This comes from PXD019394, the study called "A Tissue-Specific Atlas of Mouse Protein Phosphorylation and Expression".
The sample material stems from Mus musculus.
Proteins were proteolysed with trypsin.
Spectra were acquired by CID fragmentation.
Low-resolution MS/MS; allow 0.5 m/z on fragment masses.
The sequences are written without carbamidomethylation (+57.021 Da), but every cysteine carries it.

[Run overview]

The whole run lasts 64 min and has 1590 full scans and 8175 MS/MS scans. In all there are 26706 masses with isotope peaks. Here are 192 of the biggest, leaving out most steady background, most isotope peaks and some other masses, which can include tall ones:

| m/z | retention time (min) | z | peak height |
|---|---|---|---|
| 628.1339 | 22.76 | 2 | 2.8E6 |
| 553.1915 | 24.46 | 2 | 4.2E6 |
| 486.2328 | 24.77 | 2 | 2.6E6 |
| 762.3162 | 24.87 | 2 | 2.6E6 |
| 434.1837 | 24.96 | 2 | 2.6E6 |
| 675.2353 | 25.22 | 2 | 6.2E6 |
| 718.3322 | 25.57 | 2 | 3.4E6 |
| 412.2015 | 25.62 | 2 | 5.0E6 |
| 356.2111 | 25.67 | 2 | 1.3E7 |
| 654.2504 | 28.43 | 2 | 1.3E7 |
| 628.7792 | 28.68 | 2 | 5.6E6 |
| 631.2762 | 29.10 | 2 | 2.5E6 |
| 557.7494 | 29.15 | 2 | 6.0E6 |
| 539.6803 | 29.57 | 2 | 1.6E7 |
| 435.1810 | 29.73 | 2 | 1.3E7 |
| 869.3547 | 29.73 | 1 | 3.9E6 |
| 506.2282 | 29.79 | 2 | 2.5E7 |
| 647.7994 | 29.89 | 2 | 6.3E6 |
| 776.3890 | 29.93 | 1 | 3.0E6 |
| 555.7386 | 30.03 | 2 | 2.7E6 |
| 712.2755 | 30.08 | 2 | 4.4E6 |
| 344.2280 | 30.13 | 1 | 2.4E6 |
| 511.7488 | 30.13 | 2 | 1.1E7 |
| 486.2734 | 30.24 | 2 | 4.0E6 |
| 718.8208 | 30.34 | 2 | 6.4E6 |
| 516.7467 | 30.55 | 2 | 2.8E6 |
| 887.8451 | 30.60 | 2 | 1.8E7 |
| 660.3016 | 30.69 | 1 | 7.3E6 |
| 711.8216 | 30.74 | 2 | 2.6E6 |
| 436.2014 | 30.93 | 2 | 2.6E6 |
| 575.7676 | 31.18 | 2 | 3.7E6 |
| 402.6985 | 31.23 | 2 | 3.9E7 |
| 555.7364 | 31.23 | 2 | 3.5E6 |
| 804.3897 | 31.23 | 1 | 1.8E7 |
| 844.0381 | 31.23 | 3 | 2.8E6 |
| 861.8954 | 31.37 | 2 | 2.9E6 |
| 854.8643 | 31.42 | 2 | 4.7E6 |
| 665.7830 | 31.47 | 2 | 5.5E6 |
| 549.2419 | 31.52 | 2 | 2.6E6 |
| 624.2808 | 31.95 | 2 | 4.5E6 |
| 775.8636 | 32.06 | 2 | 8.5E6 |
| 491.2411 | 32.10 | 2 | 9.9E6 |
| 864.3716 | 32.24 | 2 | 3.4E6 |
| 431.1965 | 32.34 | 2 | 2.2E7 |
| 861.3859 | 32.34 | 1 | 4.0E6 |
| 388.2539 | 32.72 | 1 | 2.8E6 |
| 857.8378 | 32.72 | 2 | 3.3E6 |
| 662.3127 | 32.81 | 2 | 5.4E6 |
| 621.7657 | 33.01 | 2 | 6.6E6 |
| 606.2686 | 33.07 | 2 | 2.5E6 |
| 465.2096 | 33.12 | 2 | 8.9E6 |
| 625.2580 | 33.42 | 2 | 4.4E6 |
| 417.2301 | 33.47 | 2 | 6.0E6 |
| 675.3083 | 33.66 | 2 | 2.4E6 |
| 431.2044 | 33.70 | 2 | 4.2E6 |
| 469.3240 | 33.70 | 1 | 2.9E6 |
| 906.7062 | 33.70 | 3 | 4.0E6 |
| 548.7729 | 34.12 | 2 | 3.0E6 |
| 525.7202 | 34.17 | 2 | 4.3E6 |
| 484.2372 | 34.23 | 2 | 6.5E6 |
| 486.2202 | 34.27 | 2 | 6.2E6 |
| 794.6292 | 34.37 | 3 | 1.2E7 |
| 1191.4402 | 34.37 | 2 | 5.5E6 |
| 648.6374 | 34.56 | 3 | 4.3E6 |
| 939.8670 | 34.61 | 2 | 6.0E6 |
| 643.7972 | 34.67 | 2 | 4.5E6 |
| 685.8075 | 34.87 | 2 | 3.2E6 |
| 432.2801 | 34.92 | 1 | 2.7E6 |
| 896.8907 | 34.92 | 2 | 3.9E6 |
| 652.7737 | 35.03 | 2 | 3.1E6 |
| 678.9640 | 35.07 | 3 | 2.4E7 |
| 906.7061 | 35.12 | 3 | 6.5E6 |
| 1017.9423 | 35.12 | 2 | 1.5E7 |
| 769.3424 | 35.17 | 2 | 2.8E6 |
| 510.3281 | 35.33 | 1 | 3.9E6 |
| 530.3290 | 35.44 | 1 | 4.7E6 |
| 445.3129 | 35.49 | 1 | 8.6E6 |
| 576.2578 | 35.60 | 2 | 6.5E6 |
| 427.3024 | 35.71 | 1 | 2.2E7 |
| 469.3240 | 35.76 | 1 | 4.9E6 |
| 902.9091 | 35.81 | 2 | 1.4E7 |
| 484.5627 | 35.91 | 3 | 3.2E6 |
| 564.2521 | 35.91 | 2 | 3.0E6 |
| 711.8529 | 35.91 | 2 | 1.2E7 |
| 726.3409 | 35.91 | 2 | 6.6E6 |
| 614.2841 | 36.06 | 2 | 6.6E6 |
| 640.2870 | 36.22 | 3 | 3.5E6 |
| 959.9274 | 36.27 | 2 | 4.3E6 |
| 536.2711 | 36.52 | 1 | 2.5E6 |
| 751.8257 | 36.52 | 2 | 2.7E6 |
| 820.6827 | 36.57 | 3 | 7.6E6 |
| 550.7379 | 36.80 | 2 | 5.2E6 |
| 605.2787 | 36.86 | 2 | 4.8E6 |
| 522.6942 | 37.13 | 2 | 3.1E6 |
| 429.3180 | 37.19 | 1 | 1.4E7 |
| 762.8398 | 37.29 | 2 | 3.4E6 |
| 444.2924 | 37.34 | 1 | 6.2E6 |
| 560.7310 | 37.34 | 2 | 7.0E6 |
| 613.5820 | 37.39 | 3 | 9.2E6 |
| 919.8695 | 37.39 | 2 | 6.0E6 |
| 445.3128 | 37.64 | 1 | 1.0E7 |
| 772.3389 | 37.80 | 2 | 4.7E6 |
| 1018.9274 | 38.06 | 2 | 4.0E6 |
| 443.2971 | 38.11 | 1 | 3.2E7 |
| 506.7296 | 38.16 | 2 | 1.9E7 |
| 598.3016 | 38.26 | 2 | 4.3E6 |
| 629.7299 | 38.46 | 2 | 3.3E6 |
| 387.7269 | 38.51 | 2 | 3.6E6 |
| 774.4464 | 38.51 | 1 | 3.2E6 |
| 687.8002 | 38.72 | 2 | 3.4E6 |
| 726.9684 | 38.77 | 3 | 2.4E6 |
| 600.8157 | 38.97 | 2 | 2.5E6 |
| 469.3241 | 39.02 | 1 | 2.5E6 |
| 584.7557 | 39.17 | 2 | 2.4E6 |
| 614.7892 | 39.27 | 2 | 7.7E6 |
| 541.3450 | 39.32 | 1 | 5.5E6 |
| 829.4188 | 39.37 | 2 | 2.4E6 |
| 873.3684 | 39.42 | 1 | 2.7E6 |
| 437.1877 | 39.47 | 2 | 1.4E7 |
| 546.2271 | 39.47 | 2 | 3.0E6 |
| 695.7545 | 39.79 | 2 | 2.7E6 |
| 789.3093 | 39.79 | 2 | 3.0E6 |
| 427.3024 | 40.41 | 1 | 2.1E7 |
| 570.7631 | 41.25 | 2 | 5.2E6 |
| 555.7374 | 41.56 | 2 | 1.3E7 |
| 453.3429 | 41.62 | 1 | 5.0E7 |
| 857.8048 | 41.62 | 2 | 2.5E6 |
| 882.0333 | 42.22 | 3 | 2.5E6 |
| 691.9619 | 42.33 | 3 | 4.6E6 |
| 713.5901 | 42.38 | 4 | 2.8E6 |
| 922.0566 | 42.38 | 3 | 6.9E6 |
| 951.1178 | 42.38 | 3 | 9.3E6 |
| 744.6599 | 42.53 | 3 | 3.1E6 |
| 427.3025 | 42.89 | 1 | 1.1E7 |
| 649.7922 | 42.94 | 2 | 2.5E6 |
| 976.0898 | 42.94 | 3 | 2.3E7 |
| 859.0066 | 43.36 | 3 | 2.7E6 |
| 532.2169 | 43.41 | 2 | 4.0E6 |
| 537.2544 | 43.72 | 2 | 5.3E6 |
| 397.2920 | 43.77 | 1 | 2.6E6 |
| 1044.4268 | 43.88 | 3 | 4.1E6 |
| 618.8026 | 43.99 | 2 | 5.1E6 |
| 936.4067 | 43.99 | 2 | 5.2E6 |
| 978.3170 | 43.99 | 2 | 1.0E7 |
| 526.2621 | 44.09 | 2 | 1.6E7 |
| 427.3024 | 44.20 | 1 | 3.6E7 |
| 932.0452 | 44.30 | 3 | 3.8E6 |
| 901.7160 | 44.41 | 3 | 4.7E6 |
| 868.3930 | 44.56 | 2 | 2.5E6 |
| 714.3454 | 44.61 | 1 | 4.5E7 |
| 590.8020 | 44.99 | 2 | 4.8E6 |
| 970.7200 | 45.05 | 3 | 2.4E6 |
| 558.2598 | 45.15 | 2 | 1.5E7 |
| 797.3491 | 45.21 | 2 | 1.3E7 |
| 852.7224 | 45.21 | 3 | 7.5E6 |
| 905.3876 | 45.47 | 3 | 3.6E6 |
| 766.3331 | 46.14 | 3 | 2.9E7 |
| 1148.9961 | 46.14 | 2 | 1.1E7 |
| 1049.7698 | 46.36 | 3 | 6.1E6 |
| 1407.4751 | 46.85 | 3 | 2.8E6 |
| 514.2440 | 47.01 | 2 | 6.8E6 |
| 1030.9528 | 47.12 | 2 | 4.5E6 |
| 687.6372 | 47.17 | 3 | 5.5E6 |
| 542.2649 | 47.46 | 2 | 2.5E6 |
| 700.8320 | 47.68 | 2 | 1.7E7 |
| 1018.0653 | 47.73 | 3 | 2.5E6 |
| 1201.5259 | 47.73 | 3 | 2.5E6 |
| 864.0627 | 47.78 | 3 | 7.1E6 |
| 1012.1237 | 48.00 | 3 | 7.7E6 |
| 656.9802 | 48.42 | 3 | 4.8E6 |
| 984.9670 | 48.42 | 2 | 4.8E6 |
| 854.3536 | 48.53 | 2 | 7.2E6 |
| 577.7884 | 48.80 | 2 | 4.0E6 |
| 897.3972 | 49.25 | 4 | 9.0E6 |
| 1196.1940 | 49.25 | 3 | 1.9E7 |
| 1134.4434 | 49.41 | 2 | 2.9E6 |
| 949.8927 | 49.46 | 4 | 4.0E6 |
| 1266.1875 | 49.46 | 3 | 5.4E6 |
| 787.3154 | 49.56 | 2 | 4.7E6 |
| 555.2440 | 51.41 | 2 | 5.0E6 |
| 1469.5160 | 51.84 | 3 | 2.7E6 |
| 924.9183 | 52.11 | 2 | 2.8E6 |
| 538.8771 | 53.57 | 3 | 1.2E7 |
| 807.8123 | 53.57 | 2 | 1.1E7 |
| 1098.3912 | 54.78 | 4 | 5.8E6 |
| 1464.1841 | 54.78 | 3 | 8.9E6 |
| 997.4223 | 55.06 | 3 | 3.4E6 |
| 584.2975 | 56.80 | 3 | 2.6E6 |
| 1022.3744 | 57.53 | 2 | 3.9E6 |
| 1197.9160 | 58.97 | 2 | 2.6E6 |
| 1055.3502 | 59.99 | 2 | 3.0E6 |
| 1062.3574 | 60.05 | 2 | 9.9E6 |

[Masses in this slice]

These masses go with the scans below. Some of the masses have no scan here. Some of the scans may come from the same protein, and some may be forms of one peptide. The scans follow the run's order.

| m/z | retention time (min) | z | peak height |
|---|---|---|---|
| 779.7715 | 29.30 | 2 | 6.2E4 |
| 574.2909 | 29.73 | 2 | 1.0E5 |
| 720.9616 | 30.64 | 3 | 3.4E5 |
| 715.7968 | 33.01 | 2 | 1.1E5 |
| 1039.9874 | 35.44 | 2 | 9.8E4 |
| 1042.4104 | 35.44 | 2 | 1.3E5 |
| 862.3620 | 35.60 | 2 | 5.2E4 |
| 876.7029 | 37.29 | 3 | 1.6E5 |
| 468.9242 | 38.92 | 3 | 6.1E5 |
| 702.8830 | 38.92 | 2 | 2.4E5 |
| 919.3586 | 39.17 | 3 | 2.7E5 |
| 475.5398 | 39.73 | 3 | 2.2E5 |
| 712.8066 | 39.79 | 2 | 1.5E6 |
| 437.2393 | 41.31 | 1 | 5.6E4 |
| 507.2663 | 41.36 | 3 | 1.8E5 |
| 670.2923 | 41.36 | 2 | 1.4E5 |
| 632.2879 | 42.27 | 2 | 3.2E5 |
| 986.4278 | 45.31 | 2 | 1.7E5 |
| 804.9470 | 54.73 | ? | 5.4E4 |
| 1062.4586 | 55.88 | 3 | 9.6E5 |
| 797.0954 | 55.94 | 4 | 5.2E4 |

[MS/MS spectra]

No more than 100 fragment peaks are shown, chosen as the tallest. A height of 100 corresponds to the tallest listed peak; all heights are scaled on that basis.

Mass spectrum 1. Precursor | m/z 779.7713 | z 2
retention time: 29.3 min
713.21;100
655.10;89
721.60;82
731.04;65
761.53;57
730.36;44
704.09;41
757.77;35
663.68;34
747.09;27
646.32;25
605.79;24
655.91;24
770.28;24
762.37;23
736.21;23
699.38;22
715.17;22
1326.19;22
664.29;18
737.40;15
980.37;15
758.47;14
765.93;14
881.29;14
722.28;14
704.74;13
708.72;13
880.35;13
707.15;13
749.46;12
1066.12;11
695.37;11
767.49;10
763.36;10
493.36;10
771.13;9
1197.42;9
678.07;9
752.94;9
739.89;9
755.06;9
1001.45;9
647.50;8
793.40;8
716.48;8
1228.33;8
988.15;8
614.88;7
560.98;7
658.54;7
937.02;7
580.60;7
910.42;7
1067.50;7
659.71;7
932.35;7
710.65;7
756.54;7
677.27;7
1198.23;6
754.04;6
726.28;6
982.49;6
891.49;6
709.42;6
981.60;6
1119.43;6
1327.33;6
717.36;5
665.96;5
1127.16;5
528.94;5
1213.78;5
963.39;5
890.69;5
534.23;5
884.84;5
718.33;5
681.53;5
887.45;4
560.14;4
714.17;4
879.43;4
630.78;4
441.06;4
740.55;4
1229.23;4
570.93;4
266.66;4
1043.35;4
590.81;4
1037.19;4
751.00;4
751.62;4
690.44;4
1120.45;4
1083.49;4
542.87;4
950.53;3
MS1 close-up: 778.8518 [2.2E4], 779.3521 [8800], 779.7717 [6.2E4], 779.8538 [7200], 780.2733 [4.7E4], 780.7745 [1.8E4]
Fragment annotation:
663.68: b12++
664.29: b13-H3PO4++
678.07: b6
713.21: b13++
731.04: precursor-H3PO4++
765.93: y7
881.29: y8
937.02: b9
1066.12: b10
1197.42: b11
1198.23: b11 isotope
1228.33: b12-H3PO4
1326.19: b12
Proposed peptide: GSS(+79.97)QHTDSGEMEVD
Assignment confidence: possible
Next best: GS(+79.97)SQHTDSGEMEVD (possible)
Too few site-determining ions to place the modification firmly.

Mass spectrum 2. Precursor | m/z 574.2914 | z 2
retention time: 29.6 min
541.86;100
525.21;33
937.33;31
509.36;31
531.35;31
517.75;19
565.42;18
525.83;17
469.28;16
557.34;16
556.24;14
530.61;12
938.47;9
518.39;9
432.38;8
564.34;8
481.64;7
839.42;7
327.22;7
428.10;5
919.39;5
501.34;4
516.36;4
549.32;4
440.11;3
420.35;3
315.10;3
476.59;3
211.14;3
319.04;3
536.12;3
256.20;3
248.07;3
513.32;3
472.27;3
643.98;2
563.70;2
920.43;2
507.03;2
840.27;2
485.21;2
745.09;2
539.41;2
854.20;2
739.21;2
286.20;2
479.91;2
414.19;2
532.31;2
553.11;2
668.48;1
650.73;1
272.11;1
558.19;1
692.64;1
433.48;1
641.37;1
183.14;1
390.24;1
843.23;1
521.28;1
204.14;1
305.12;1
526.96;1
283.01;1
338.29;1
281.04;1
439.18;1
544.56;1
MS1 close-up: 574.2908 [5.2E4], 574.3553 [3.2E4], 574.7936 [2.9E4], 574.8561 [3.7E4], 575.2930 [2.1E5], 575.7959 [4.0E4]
Fragment annotation:
211.14: b2
420.35: y9-H3PO4++
469.28: y9++
501.34: y5
517.75: y10++
525.21: precursor-H3PO4++
549.32: b6-H3PO4
565.42: precursor-H2O++
641.37: y7-H3PO4
839.42: y9-H3PO4
919.39: y9-H2O
937.33: y9
938.47: y9 isotope
Proposed peptide: LPPTAS(+79.97)PVSAK
Assignment confidence: probable

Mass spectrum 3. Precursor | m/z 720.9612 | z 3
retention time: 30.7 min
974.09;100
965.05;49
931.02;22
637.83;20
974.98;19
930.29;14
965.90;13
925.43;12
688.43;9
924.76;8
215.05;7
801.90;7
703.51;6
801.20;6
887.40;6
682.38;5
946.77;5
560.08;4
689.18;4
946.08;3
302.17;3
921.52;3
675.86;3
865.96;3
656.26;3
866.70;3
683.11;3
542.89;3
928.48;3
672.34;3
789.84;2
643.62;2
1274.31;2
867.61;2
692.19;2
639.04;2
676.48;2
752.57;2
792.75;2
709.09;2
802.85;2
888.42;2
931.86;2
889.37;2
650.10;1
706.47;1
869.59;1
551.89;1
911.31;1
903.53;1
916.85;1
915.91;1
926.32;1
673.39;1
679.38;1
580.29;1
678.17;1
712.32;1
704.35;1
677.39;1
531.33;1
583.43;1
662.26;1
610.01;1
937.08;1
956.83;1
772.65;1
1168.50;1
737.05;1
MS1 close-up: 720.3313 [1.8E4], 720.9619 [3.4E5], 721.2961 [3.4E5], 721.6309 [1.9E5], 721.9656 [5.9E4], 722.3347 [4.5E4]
Fragment annotation:
215.05: y2
302.17: y3
560.08: y5
637.83: b12++
688.43: precursor-H3PO4+++
689.18: y6
752.57: b15-H3PO4++
801.20: b15++
865.96: b16++
887.40: y8
888.42: y8 isotope
924.76: b18-H3PO4++
928.48: b8
930.29: b17++
946.08: y17++
965.05: b18-H2O++
974.09: b18++
1274.31: b12
Proposed peptide: AAQS(+79.97)PQQHSSGDPTEEESPV
Assignment confidence: possible
Next best: AAQSPQQHS(+79.97)SGDPTEEESPV (unlikely); AAQSPQQHSS(+79.97)GDPTEEESPV (unlikely)
Too few site-determining ions to place the modification firmly.

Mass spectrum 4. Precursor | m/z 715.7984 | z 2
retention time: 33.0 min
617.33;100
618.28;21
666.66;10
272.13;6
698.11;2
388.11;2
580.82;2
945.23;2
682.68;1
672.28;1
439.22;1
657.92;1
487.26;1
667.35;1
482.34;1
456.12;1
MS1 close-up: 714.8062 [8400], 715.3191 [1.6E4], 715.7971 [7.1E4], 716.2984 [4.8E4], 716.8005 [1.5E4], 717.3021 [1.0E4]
Fragment annotation:
388.11: y4
487.26: y5
580.82: y11-H3PO4++
666.66: precursor-H3PO4++
698.11: b6-H2O
Proposed peptide: TAS(+79.97)CSELDVGPSK
Assignment confidence: possible
Next best: TASCS(+79.97)ELDVGPSK (unlikely)
Too few site-determining ions to place the modification firmly.

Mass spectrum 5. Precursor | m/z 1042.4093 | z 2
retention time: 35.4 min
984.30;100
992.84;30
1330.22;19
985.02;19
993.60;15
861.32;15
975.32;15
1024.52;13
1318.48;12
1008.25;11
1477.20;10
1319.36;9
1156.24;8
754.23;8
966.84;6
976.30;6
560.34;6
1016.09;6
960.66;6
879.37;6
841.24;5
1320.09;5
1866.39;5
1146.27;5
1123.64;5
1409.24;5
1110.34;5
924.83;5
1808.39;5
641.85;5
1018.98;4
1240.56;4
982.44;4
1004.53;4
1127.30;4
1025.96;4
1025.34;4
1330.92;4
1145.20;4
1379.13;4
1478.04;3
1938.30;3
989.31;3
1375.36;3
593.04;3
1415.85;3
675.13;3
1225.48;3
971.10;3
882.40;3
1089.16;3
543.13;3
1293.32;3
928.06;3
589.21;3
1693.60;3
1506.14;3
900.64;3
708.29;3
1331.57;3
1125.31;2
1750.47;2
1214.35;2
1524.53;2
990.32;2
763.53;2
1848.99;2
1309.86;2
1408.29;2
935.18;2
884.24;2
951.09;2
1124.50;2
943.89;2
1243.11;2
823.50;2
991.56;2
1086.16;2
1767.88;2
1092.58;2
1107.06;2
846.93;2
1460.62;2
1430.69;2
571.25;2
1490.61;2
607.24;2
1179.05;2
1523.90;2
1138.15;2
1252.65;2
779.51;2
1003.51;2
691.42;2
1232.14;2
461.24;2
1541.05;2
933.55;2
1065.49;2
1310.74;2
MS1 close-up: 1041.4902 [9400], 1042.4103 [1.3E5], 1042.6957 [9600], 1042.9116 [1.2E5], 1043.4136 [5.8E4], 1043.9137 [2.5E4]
Fragment annotation:
543.13: y5-NH3
560.34: y5
589.21: b5-H2O
675.13: y6
754.23: b6
841.24: b7
861.32: y8
989.31: y9
1008.25: b8
1125.31: b10-H3PO4
1225.48: y11-H2O
1330.22: y12
1477.20: y13
1478.04: y13 isotope
1524.53: b13
1693.60: y15
1750.47: b15-NH3
Proposed peptide: FQDSEFSS(+79.97)SQGEDENVAK
Assignment confidence: possible
Next best: FQDSEFSSS(+79.97)QGEDENVAK (unlikely)
Too few site-determining ions to place the modification firmly.

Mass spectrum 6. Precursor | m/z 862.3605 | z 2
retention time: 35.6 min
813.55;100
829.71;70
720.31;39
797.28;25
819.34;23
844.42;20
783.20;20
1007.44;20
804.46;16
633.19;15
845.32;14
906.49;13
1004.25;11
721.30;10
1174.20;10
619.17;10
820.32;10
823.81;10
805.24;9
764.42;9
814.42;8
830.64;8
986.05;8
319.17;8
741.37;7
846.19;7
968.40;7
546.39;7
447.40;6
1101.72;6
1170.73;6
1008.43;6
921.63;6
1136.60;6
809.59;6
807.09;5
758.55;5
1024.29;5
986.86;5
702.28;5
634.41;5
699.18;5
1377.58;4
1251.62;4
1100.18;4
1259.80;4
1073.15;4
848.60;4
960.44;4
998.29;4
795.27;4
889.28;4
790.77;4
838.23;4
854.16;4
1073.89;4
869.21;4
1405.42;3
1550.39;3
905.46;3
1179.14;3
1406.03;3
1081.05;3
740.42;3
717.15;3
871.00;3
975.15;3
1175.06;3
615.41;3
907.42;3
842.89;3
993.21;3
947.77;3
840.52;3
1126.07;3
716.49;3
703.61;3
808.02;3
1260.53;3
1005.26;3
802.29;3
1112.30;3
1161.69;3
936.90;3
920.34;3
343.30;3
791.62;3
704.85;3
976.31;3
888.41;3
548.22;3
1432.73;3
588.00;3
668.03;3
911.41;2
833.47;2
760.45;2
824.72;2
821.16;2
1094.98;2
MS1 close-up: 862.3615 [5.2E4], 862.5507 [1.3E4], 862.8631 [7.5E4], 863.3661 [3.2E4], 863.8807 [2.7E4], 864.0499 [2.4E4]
Fragment annotation:
319.17: y3
546.39: y5
619.17: b6-H3PO4
633.19: y6
699.18: b6-H2O
702.28: y7-H2O
717.15: b6
720.31: y7
721.30: y7 isotope
813.55: precursor-H3PO4++
819.34: y8
820.32: y8 isotope
920.34: y9
1004.25: b9
1005.26: b9 isotope
1007.44: y10
1008.43: y10 isotope
1251.62: y12
1405.42: b13
Proposed peptide: GYAT(+79.97)DESTVSSVQGSR
Assignment confidence: confident

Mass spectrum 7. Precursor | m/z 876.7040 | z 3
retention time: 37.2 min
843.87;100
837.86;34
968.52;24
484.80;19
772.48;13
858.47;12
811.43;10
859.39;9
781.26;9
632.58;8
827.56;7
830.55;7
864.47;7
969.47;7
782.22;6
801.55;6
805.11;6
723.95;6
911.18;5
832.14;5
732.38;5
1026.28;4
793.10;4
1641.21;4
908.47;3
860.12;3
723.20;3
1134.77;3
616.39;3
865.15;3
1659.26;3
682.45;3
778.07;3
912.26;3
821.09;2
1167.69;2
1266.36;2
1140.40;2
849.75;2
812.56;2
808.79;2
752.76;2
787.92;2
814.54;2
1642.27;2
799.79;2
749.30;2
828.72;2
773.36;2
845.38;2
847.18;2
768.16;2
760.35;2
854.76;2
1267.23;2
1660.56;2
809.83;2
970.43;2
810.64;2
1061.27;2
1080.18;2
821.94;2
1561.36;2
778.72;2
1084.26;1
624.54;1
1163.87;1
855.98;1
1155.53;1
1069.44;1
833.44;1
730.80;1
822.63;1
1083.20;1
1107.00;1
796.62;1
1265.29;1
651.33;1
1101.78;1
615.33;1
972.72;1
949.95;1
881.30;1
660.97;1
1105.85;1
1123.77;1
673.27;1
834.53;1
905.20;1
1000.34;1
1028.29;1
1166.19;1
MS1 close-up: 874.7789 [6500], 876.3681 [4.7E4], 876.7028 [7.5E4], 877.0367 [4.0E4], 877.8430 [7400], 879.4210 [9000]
Fragment annotation:
484.80: y10++
616.39: y6
632.58: y13++
682.45: b13-H3PO4++
772.48: y16++
781.26: b15-H3PO4++
799.79: y23+++
801.55: y17++
814.54: y8
837.86: y24+++
843.87: precursor-H3PO4+++
858.47: b17-H3PO4++
908.47: y19++
911.18: b7
912.26: b7 isotope
968.52: y10
969.47: y10 isotope
1026.28: b8
1134.77: y22++
1140.40: b10
1266.36: b12-H3PO4
1267.23: b12-H3PO4 isotope
Proposed peptide: DDERS(+79.97)EVDGGS(+79.97)GPPTPGPTTTLGPK picked at isotope +1
Assignment confidence: confident

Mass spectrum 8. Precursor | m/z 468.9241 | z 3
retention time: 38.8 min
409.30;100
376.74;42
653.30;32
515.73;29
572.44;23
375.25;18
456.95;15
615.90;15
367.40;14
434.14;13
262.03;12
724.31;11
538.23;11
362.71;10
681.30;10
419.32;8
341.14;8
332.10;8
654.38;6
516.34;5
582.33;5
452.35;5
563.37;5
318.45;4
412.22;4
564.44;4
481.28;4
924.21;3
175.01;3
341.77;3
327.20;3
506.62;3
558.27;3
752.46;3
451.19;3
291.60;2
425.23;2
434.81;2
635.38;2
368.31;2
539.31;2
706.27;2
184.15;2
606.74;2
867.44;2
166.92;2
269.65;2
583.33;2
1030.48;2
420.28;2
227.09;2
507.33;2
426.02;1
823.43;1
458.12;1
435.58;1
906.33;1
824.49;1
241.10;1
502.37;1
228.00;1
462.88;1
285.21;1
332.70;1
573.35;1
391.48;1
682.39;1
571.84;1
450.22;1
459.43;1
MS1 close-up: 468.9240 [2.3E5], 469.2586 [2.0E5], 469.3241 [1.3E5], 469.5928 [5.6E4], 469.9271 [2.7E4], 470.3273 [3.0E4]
Fragment annotation:
175.01: y1
262.03: y2
291.60: b5++
327.20: y5++
332.10: b6-H2O++
341.14: b6++
362.71: y6++
375.25: y3
376.74: b7++
412.22: y7++
425.23: b8-H2O++
434.14: b8++
481.28: b4
515.73: b9++
538.23: y4
539.31: y4 isotope
563.37: b10-H2O++
572.44: b10++
582.33: b5
583.33: b5 isotope
615.90: b11++ or y11-H2O++
653.30: y5
654.38: y5 isotope
681.30: b6
682.39: b6 isotope
724.31: y6
752.46: b7
823.43: y7
867.44: b8
Proposed peptide: RQPVTVADYISR
Assignment confidence: confident

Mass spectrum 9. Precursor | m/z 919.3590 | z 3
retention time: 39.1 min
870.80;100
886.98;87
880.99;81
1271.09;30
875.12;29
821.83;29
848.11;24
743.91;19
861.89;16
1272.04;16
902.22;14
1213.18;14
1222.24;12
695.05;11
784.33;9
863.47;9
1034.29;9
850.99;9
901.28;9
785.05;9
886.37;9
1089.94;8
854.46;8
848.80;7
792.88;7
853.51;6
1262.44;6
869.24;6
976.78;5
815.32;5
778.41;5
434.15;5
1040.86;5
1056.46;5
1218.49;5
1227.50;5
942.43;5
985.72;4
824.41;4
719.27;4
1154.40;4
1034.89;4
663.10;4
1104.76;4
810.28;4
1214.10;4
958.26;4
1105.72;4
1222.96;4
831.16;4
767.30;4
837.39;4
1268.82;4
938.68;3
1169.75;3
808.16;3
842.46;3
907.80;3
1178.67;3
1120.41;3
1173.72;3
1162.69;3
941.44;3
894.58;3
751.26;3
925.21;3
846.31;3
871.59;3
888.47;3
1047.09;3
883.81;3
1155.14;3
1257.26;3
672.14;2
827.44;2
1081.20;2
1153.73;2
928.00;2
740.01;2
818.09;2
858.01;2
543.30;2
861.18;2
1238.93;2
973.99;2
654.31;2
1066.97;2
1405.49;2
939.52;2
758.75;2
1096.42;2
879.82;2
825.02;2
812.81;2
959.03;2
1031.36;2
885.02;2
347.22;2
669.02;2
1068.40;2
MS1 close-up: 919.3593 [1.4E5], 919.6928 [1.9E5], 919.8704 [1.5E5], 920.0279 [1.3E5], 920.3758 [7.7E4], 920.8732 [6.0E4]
Fragment annotation:
347.22: y3
434.15: y4
740.01: b13-H3PO4++
810.28: y7
850.99: y14++
886.37: y15++
886.98: precursor-H3PO4+++
901.28: b15-NH3++ or b15-H2O++
902.22: y16-H3PO4++
1034.29: y17++
1056.46: b9
1222.24: y21-H3PO4++
1227.50: y20++
1271.09: y21++
Proposed peptide: SQSEEQS(+79.97)EAS(+79.97)SEHLEQFTQSAEK
Assignment confidence: possible
Next best: SQSEEQS(+79.97)EASS(+79.97)EHLEQFTQSAEK (unlikely); SQS(+79.97)EEQSEAS(+79.97)SEHLEQFTQSAEK (unlikely)
Too few site-determining ions to place the modification firmly.

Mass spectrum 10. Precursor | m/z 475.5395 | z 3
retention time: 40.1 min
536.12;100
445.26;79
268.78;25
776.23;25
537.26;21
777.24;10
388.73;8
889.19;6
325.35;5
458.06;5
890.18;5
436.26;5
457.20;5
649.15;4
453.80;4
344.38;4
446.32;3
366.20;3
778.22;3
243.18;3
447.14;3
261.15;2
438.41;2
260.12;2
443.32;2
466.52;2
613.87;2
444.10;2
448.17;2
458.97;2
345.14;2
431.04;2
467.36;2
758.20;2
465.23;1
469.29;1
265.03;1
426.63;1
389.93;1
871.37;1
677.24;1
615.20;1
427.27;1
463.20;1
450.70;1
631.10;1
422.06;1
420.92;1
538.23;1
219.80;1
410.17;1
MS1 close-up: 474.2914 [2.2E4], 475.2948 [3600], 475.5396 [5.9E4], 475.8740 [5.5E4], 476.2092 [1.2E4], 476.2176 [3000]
Fragment annotation:
268.78: y4++
388.73: b7++
436.26: b8-H2O++
445.26: b8++
536.12: y4
537.26: y4 isotope
649.15: y5
776.23: b7
777.24: b7 isotope
889.19: b8
Proposed peptide: AQMCADVLPS(+79.97)PR
Assignment confidence: probable

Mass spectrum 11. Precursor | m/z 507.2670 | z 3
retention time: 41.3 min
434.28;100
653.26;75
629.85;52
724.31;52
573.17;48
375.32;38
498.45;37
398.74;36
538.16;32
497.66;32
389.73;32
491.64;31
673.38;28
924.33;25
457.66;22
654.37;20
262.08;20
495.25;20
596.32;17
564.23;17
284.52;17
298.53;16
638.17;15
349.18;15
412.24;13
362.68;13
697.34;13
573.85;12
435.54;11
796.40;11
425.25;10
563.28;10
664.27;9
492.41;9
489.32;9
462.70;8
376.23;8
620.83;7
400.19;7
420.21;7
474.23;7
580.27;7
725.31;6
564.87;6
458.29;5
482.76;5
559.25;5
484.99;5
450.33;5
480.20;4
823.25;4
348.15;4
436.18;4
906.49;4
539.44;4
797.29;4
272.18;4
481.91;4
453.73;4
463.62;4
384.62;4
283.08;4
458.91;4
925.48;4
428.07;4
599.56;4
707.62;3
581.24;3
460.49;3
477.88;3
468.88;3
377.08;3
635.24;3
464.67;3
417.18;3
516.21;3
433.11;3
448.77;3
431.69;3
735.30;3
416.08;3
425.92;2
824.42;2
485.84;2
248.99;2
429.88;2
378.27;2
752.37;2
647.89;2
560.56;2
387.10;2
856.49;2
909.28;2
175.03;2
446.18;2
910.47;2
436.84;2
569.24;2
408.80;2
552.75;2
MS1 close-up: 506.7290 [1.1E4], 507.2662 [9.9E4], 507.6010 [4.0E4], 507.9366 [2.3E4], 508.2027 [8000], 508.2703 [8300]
Against scan 8, the neutral mass is about 115.03 Da heavier. Shared peaks include scan 8's y1, y2, y3, y4, y5, y6, y6++ and y7++. Moved by the same mass, divided by the ion's charge: that scan's b4 to 596.32 (b5 here), b5 to 697.34 (b6 here), b5++ to 349.18 (b6++ here), b6 to 796.40 (b7 here), b6++ to 398.74 (b7++ here).
Fragment annotation:
175.03: y1
262.08: y2
272.18: b2
298.53: b5++
349.18: b6++
362.68: y6++
375.32: y3
376.23: y3 isotope
389.73: b7-H2O++
398.74: b7++
400.19: b3
412.24: y7++
425.25: b8-H2O++
434.28: b8++
491.64: b9++
538.16: y4
564.23: b10-H2O++
573.17: b10++
596.32: b5
629.85: b11++
653.26: y5
654.37: y5 isotope
664.27: b12-H2O++
673.38: b12++
697.34: b6
724.31: y6
725.31: y6 isotope
796.40: b7
797.29: b7 isotope
924.33: y8
925.48: y8 isotope
Proposed peptide: DRQPVTVADYISR
Assignment confidence: confident

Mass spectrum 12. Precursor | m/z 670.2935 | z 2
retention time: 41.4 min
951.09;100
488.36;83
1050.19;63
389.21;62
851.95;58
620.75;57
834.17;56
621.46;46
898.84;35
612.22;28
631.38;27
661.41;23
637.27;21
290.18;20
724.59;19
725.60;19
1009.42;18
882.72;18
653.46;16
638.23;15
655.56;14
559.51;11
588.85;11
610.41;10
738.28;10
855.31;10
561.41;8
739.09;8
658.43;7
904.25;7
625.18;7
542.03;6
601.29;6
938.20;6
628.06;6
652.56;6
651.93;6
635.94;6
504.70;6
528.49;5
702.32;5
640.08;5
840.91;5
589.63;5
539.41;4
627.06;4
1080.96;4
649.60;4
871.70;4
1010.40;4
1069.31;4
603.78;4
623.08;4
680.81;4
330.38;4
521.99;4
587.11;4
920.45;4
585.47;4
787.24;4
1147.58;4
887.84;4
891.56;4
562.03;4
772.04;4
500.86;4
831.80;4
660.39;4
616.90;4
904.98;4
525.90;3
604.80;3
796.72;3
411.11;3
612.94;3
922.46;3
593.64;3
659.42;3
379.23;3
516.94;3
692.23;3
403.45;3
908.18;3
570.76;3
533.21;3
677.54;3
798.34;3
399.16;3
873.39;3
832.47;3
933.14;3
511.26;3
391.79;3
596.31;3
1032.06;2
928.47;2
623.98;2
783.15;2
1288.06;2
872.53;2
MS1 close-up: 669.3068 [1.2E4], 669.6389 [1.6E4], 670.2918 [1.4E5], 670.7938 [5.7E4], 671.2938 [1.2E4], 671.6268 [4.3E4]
Fragment annotation:
290.18: y2
389.21: y3
411.11: b4-H3PO4
488.36: y4
601.29: y5
621.46: precursor-H3PO4++
661.41: precursor-H2O++
702.32: y6
834.17: b7-H2O
951.09: b8
1050.19: b9
Proposed peptide: (-17.03)-QES(+79.97)TETLVVDR
Assignment confidence: likely
Next best: (-17.03)-QEST(+79.97)ETLVVDR (unlikely)
Too few site-determining ions to place the modification firmly.

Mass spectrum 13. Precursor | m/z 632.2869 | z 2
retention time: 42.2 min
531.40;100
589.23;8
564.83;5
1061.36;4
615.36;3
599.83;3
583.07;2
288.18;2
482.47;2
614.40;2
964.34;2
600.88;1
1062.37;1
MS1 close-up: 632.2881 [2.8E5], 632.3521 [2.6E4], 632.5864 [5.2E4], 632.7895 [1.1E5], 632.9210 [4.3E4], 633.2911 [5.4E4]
Fragment annotation:
531.40: y9++
1061.36: y9
1062.37: y9 isotope
Proposed peptide: MAPPIDDLS(+79.97)PK
Assignment confidence: possible

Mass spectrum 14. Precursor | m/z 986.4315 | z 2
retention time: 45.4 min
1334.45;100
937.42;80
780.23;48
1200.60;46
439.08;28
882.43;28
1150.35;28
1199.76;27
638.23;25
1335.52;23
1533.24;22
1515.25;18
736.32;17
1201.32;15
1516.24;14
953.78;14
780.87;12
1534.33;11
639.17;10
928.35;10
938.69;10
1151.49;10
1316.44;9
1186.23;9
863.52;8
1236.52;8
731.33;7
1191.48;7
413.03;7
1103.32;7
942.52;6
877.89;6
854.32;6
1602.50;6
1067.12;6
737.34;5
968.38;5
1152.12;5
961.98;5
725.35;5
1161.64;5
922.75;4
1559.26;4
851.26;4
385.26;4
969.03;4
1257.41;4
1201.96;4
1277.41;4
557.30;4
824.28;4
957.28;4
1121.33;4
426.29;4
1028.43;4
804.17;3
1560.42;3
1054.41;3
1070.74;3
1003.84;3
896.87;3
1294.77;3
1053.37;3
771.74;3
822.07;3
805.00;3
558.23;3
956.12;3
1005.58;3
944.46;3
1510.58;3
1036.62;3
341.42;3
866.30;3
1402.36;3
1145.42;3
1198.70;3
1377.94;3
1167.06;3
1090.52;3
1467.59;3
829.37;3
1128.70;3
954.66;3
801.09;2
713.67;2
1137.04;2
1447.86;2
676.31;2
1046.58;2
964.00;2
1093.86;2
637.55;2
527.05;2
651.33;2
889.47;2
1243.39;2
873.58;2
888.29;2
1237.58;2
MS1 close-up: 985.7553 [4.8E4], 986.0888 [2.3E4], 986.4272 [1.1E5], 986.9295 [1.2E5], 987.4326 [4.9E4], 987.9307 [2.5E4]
Fragment annotation:
413.03: b4
439.08: y3
638.23: b6 or y6-H3PO4
639.17: y5
736.32: y6
737.34: y6 isotope
780.23: y14++
804.17: b8-H2O
851.26: y7
882.43: y16++
937.42: precursor-H3PO4++
1053.37: y9
1103.32: b11-H2O
1121.33: b11
1150.35: y10
1151.49: y10 isotope
1316.44: b13-NH3 or y12-H2O
1334.45: y12
1335.52: y12 isotope
Proposed peptide: (-17.03)-QPGFPQPSPSDDPSLS(+79.97)PR
Assignment confidence: confident

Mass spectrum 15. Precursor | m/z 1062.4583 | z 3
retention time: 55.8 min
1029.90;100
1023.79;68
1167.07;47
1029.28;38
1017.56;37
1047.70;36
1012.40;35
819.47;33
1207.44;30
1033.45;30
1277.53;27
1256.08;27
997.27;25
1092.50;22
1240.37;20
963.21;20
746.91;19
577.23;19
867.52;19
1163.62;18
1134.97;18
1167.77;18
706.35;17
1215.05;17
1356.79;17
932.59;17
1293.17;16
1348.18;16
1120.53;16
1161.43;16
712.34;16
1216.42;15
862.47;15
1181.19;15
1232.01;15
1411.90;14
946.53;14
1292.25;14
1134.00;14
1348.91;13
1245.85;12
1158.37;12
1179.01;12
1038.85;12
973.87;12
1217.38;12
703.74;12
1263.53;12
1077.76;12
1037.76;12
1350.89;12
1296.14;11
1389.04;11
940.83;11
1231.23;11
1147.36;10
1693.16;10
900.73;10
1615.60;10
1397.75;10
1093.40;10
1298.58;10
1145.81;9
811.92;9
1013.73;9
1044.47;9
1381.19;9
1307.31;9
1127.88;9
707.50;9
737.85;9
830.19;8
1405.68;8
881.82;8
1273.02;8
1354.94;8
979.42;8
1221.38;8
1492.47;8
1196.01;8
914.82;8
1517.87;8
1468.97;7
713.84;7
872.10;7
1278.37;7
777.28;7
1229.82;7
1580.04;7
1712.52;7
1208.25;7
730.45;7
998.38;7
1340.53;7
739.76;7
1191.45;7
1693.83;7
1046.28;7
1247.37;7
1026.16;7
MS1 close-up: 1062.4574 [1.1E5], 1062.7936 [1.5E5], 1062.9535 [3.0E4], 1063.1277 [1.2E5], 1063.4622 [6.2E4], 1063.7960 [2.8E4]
Fragment annotation:
577.23: y5
706.35: y6
707.50: y6 isotope
746.91: y13++
819.47: y7
867.52: y15++
932.59: y8
963.21: b18-H3PO4++
1012.40: b18++
1029.90: precursor-H3PO4+++
1047.70: b19++
1092.50: y9
1093.40: y9 isotope
1127.88: b20++
1134.97: b21-H3PO4++
1163.62: y10
1167.77: y21-H3PO4++
1181.19: y20++
1191.45: b22-H3PO4++
1216.42: y21++
1240.37: b22++
1256.08: b23-H3PO4++
1273.02: y22++
1277.53: y11
1278.37: y11 isotope
1296.14: b23-H2O++
1348.91: b24++ or b25-H3PO4++
1356.79: y23++
1405.68: y12
1693.83: b15
Proposed peptide: ASSDLS(+79.97)IAS(+79.97)SEEDKLSQNACILESVSER
Assignment confidence: unlikely
Next best: ASSDLS(+79.97)IASS(+79.97)EEDKLSQNACILESVSER (unlikely); ASS(+79.97)DLSIAS(+79.97)SEEDKLSQNACILESVSER (unlikely); ASS(+79.97)DLSIASS(+79.97)EEDKLSQNACILESVSER (unlikely)
Too few site-determining ions to place the modification firmly.

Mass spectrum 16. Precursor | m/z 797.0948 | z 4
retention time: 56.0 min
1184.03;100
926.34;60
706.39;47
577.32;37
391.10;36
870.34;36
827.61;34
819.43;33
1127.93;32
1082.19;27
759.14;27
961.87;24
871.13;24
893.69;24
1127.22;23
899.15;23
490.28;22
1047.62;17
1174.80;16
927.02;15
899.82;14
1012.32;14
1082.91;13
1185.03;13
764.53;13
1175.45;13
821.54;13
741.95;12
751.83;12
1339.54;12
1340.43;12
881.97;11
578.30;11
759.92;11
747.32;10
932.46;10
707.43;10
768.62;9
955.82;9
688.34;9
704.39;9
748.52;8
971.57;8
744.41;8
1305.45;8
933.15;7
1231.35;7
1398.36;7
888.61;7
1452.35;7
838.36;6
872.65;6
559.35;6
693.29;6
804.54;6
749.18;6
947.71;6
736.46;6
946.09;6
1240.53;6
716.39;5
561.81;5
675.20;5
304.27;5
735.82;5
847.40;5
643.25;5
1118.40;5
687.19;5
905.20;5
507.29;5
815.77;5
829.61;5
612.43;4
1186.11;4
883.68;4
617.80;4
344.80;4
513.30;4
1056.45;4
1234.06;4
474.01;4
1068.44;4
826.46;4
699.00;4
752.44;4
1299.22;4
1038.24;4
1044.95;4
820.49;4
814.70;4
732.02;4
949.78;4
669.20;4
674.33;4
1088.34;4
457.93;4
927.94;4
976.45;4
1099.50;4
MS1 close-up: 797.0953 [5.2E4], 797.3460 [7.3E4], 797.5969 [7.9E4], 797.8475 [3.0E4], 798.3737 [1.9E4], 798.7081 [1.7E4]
Fragment annotation:
304.27: y2
391.10: y3
490.28: y4
559.35: y5-H2O
577.32: y5
578.30: y5 isotope
688.34: y6-H2O
706.39: y6
707.43: y6 isotope
741.95: b14-H3PO4++
819.43: y7
820.49: y7 isotope
847.40: b15++
881.97: b16-H2O++
932.46: y8
1012.32: b18++
1047.62: b19++
1127.93: b20++
1175.45: b21-NH3++ or b21-H2O++
1184.03: b21++
1240.53: b22++
1339.54: b24-H2O++
Proposed peptide: ASS(+79.97)DLS(+79.97)IASSEEDKLSQNACILESVSER
Assignment confidence: unlikely
Next best: AS(+79.97)SDLS(+79.97)IASSEEDKLSQNACILESVSER (unlikely); AS(+79.97)S(+79.97)DLSIASSEEDKLSQNACILESVSER (unlikely); ASSDLS(+79.97)IASS(+79.97)EEDKLSQNACILESVSER (unlikely)
Too few site-determining ions to place the modification firmly.

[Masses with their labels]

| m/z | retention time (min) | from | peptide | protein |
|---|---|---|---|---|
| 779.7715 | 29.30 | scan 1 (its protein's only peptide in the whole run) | GSS(+79.97)QHTDSGEMEVD (site uncertain) | Hspa4l (rests on one peptide) |
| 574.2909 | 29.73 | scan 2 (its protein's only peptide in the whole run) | LPPTAS(+79.97)PVSAK | Hdac6 (rests on one peptide) |
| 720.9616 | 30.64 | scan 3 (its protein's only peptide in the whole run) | AAQS(+79.97)PQQHSSGDPTEEESPV (site uncertain) | Slc16a1 (rests on one peptide) |
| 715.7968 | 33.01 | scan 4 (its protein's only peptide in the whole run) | TAS(+79.97)CSELDVGPSK (site uncertain) | Kif13a (rests on one peptide) |
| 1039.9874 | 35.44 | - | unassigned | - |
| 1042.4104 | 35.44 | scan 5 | FQDSEFSS(+79.97)SQGEDENVAK (site uncertain) | Fam169a |
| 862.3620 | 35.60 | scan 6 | GYAT(+79.97)DESTVSSVQGSR | Fxr1 |
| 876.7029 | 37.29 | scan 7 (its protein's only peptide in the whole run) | DDERS(+79.97)EVDGGS(+79.97)GPPTPGPTTTLGPK picked at isotope +1 | Srcap (rests on one peptide) |
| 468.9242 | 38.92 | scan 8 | RQPVTVADYISR | Fxr1 (or a close relative) |
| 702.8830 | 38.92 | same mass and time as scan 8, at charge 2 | RQPVTVADYISR | Fxr1 (or a close relative) |
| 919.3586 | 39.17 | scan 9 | SQSEEQS(+79.97)EAS(+79.97)SEHLEQFTQSAEK (site uncertain) | Fam169a |
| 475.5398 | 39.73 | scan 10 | AQMCADVLPS(+79.97)PR | Top2a |
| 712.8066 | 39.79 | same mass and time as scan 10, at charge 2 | AQMCADVLPS(+79.97)PR | Top2a |
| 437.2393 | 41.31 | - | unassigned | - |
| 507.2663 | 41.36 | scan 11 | DRQPVTVADYISR | Fxr1 (or a close relative) |
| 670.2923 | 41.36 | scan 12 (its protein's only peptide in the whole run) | (-17.03)-QES(+79.97)TETLVVDR (site uncertain) | Traf3ip1 (rests on one peptide) |
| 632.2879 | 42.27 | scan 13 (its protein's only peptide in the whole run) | MAPPIDDLS(+79.97)PK (uncertain) | Phf3, if the peptide is right (rests on one peptide) |
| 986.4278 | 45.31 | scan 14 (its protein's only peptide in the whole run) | (-17.03)-QPGFPQPSPSDDPSLS(+79.97)PR | Ppp1r14a (rests on one peptide) |
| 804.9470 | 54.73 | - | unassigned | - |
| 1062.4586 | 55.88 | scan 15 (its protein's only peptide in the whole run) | ASSDLS(+79.97)IAS(+79.97)SEEDKLSQNACILESVSER (only a guess) | Slk, if the peptide is right (rests on one peptide) |
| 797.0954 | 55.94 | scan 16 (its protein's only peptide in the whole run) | ASS(+79.97)DLS(+79.97)IASSEEDKLSQNACILESVSER (only a guess) | Slk, if the peptide is right (rests on one peptide) |

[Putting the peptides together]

- Scans 5 and 9: 2 peptides of Soluble lamin-associated protein of 75 kDa (Fam169a, Q5XG69). These scans cover residues 340-357 and 604-626 of its 665 residues.
- Scans 6, 8 and 11: 3 peptides of RNA-binding protein FXR1 (Fxr1, Q61584). These scans cover residues 395-410 and 587-599 of its 677 residues. 2 of the peptides could also come from a close relative.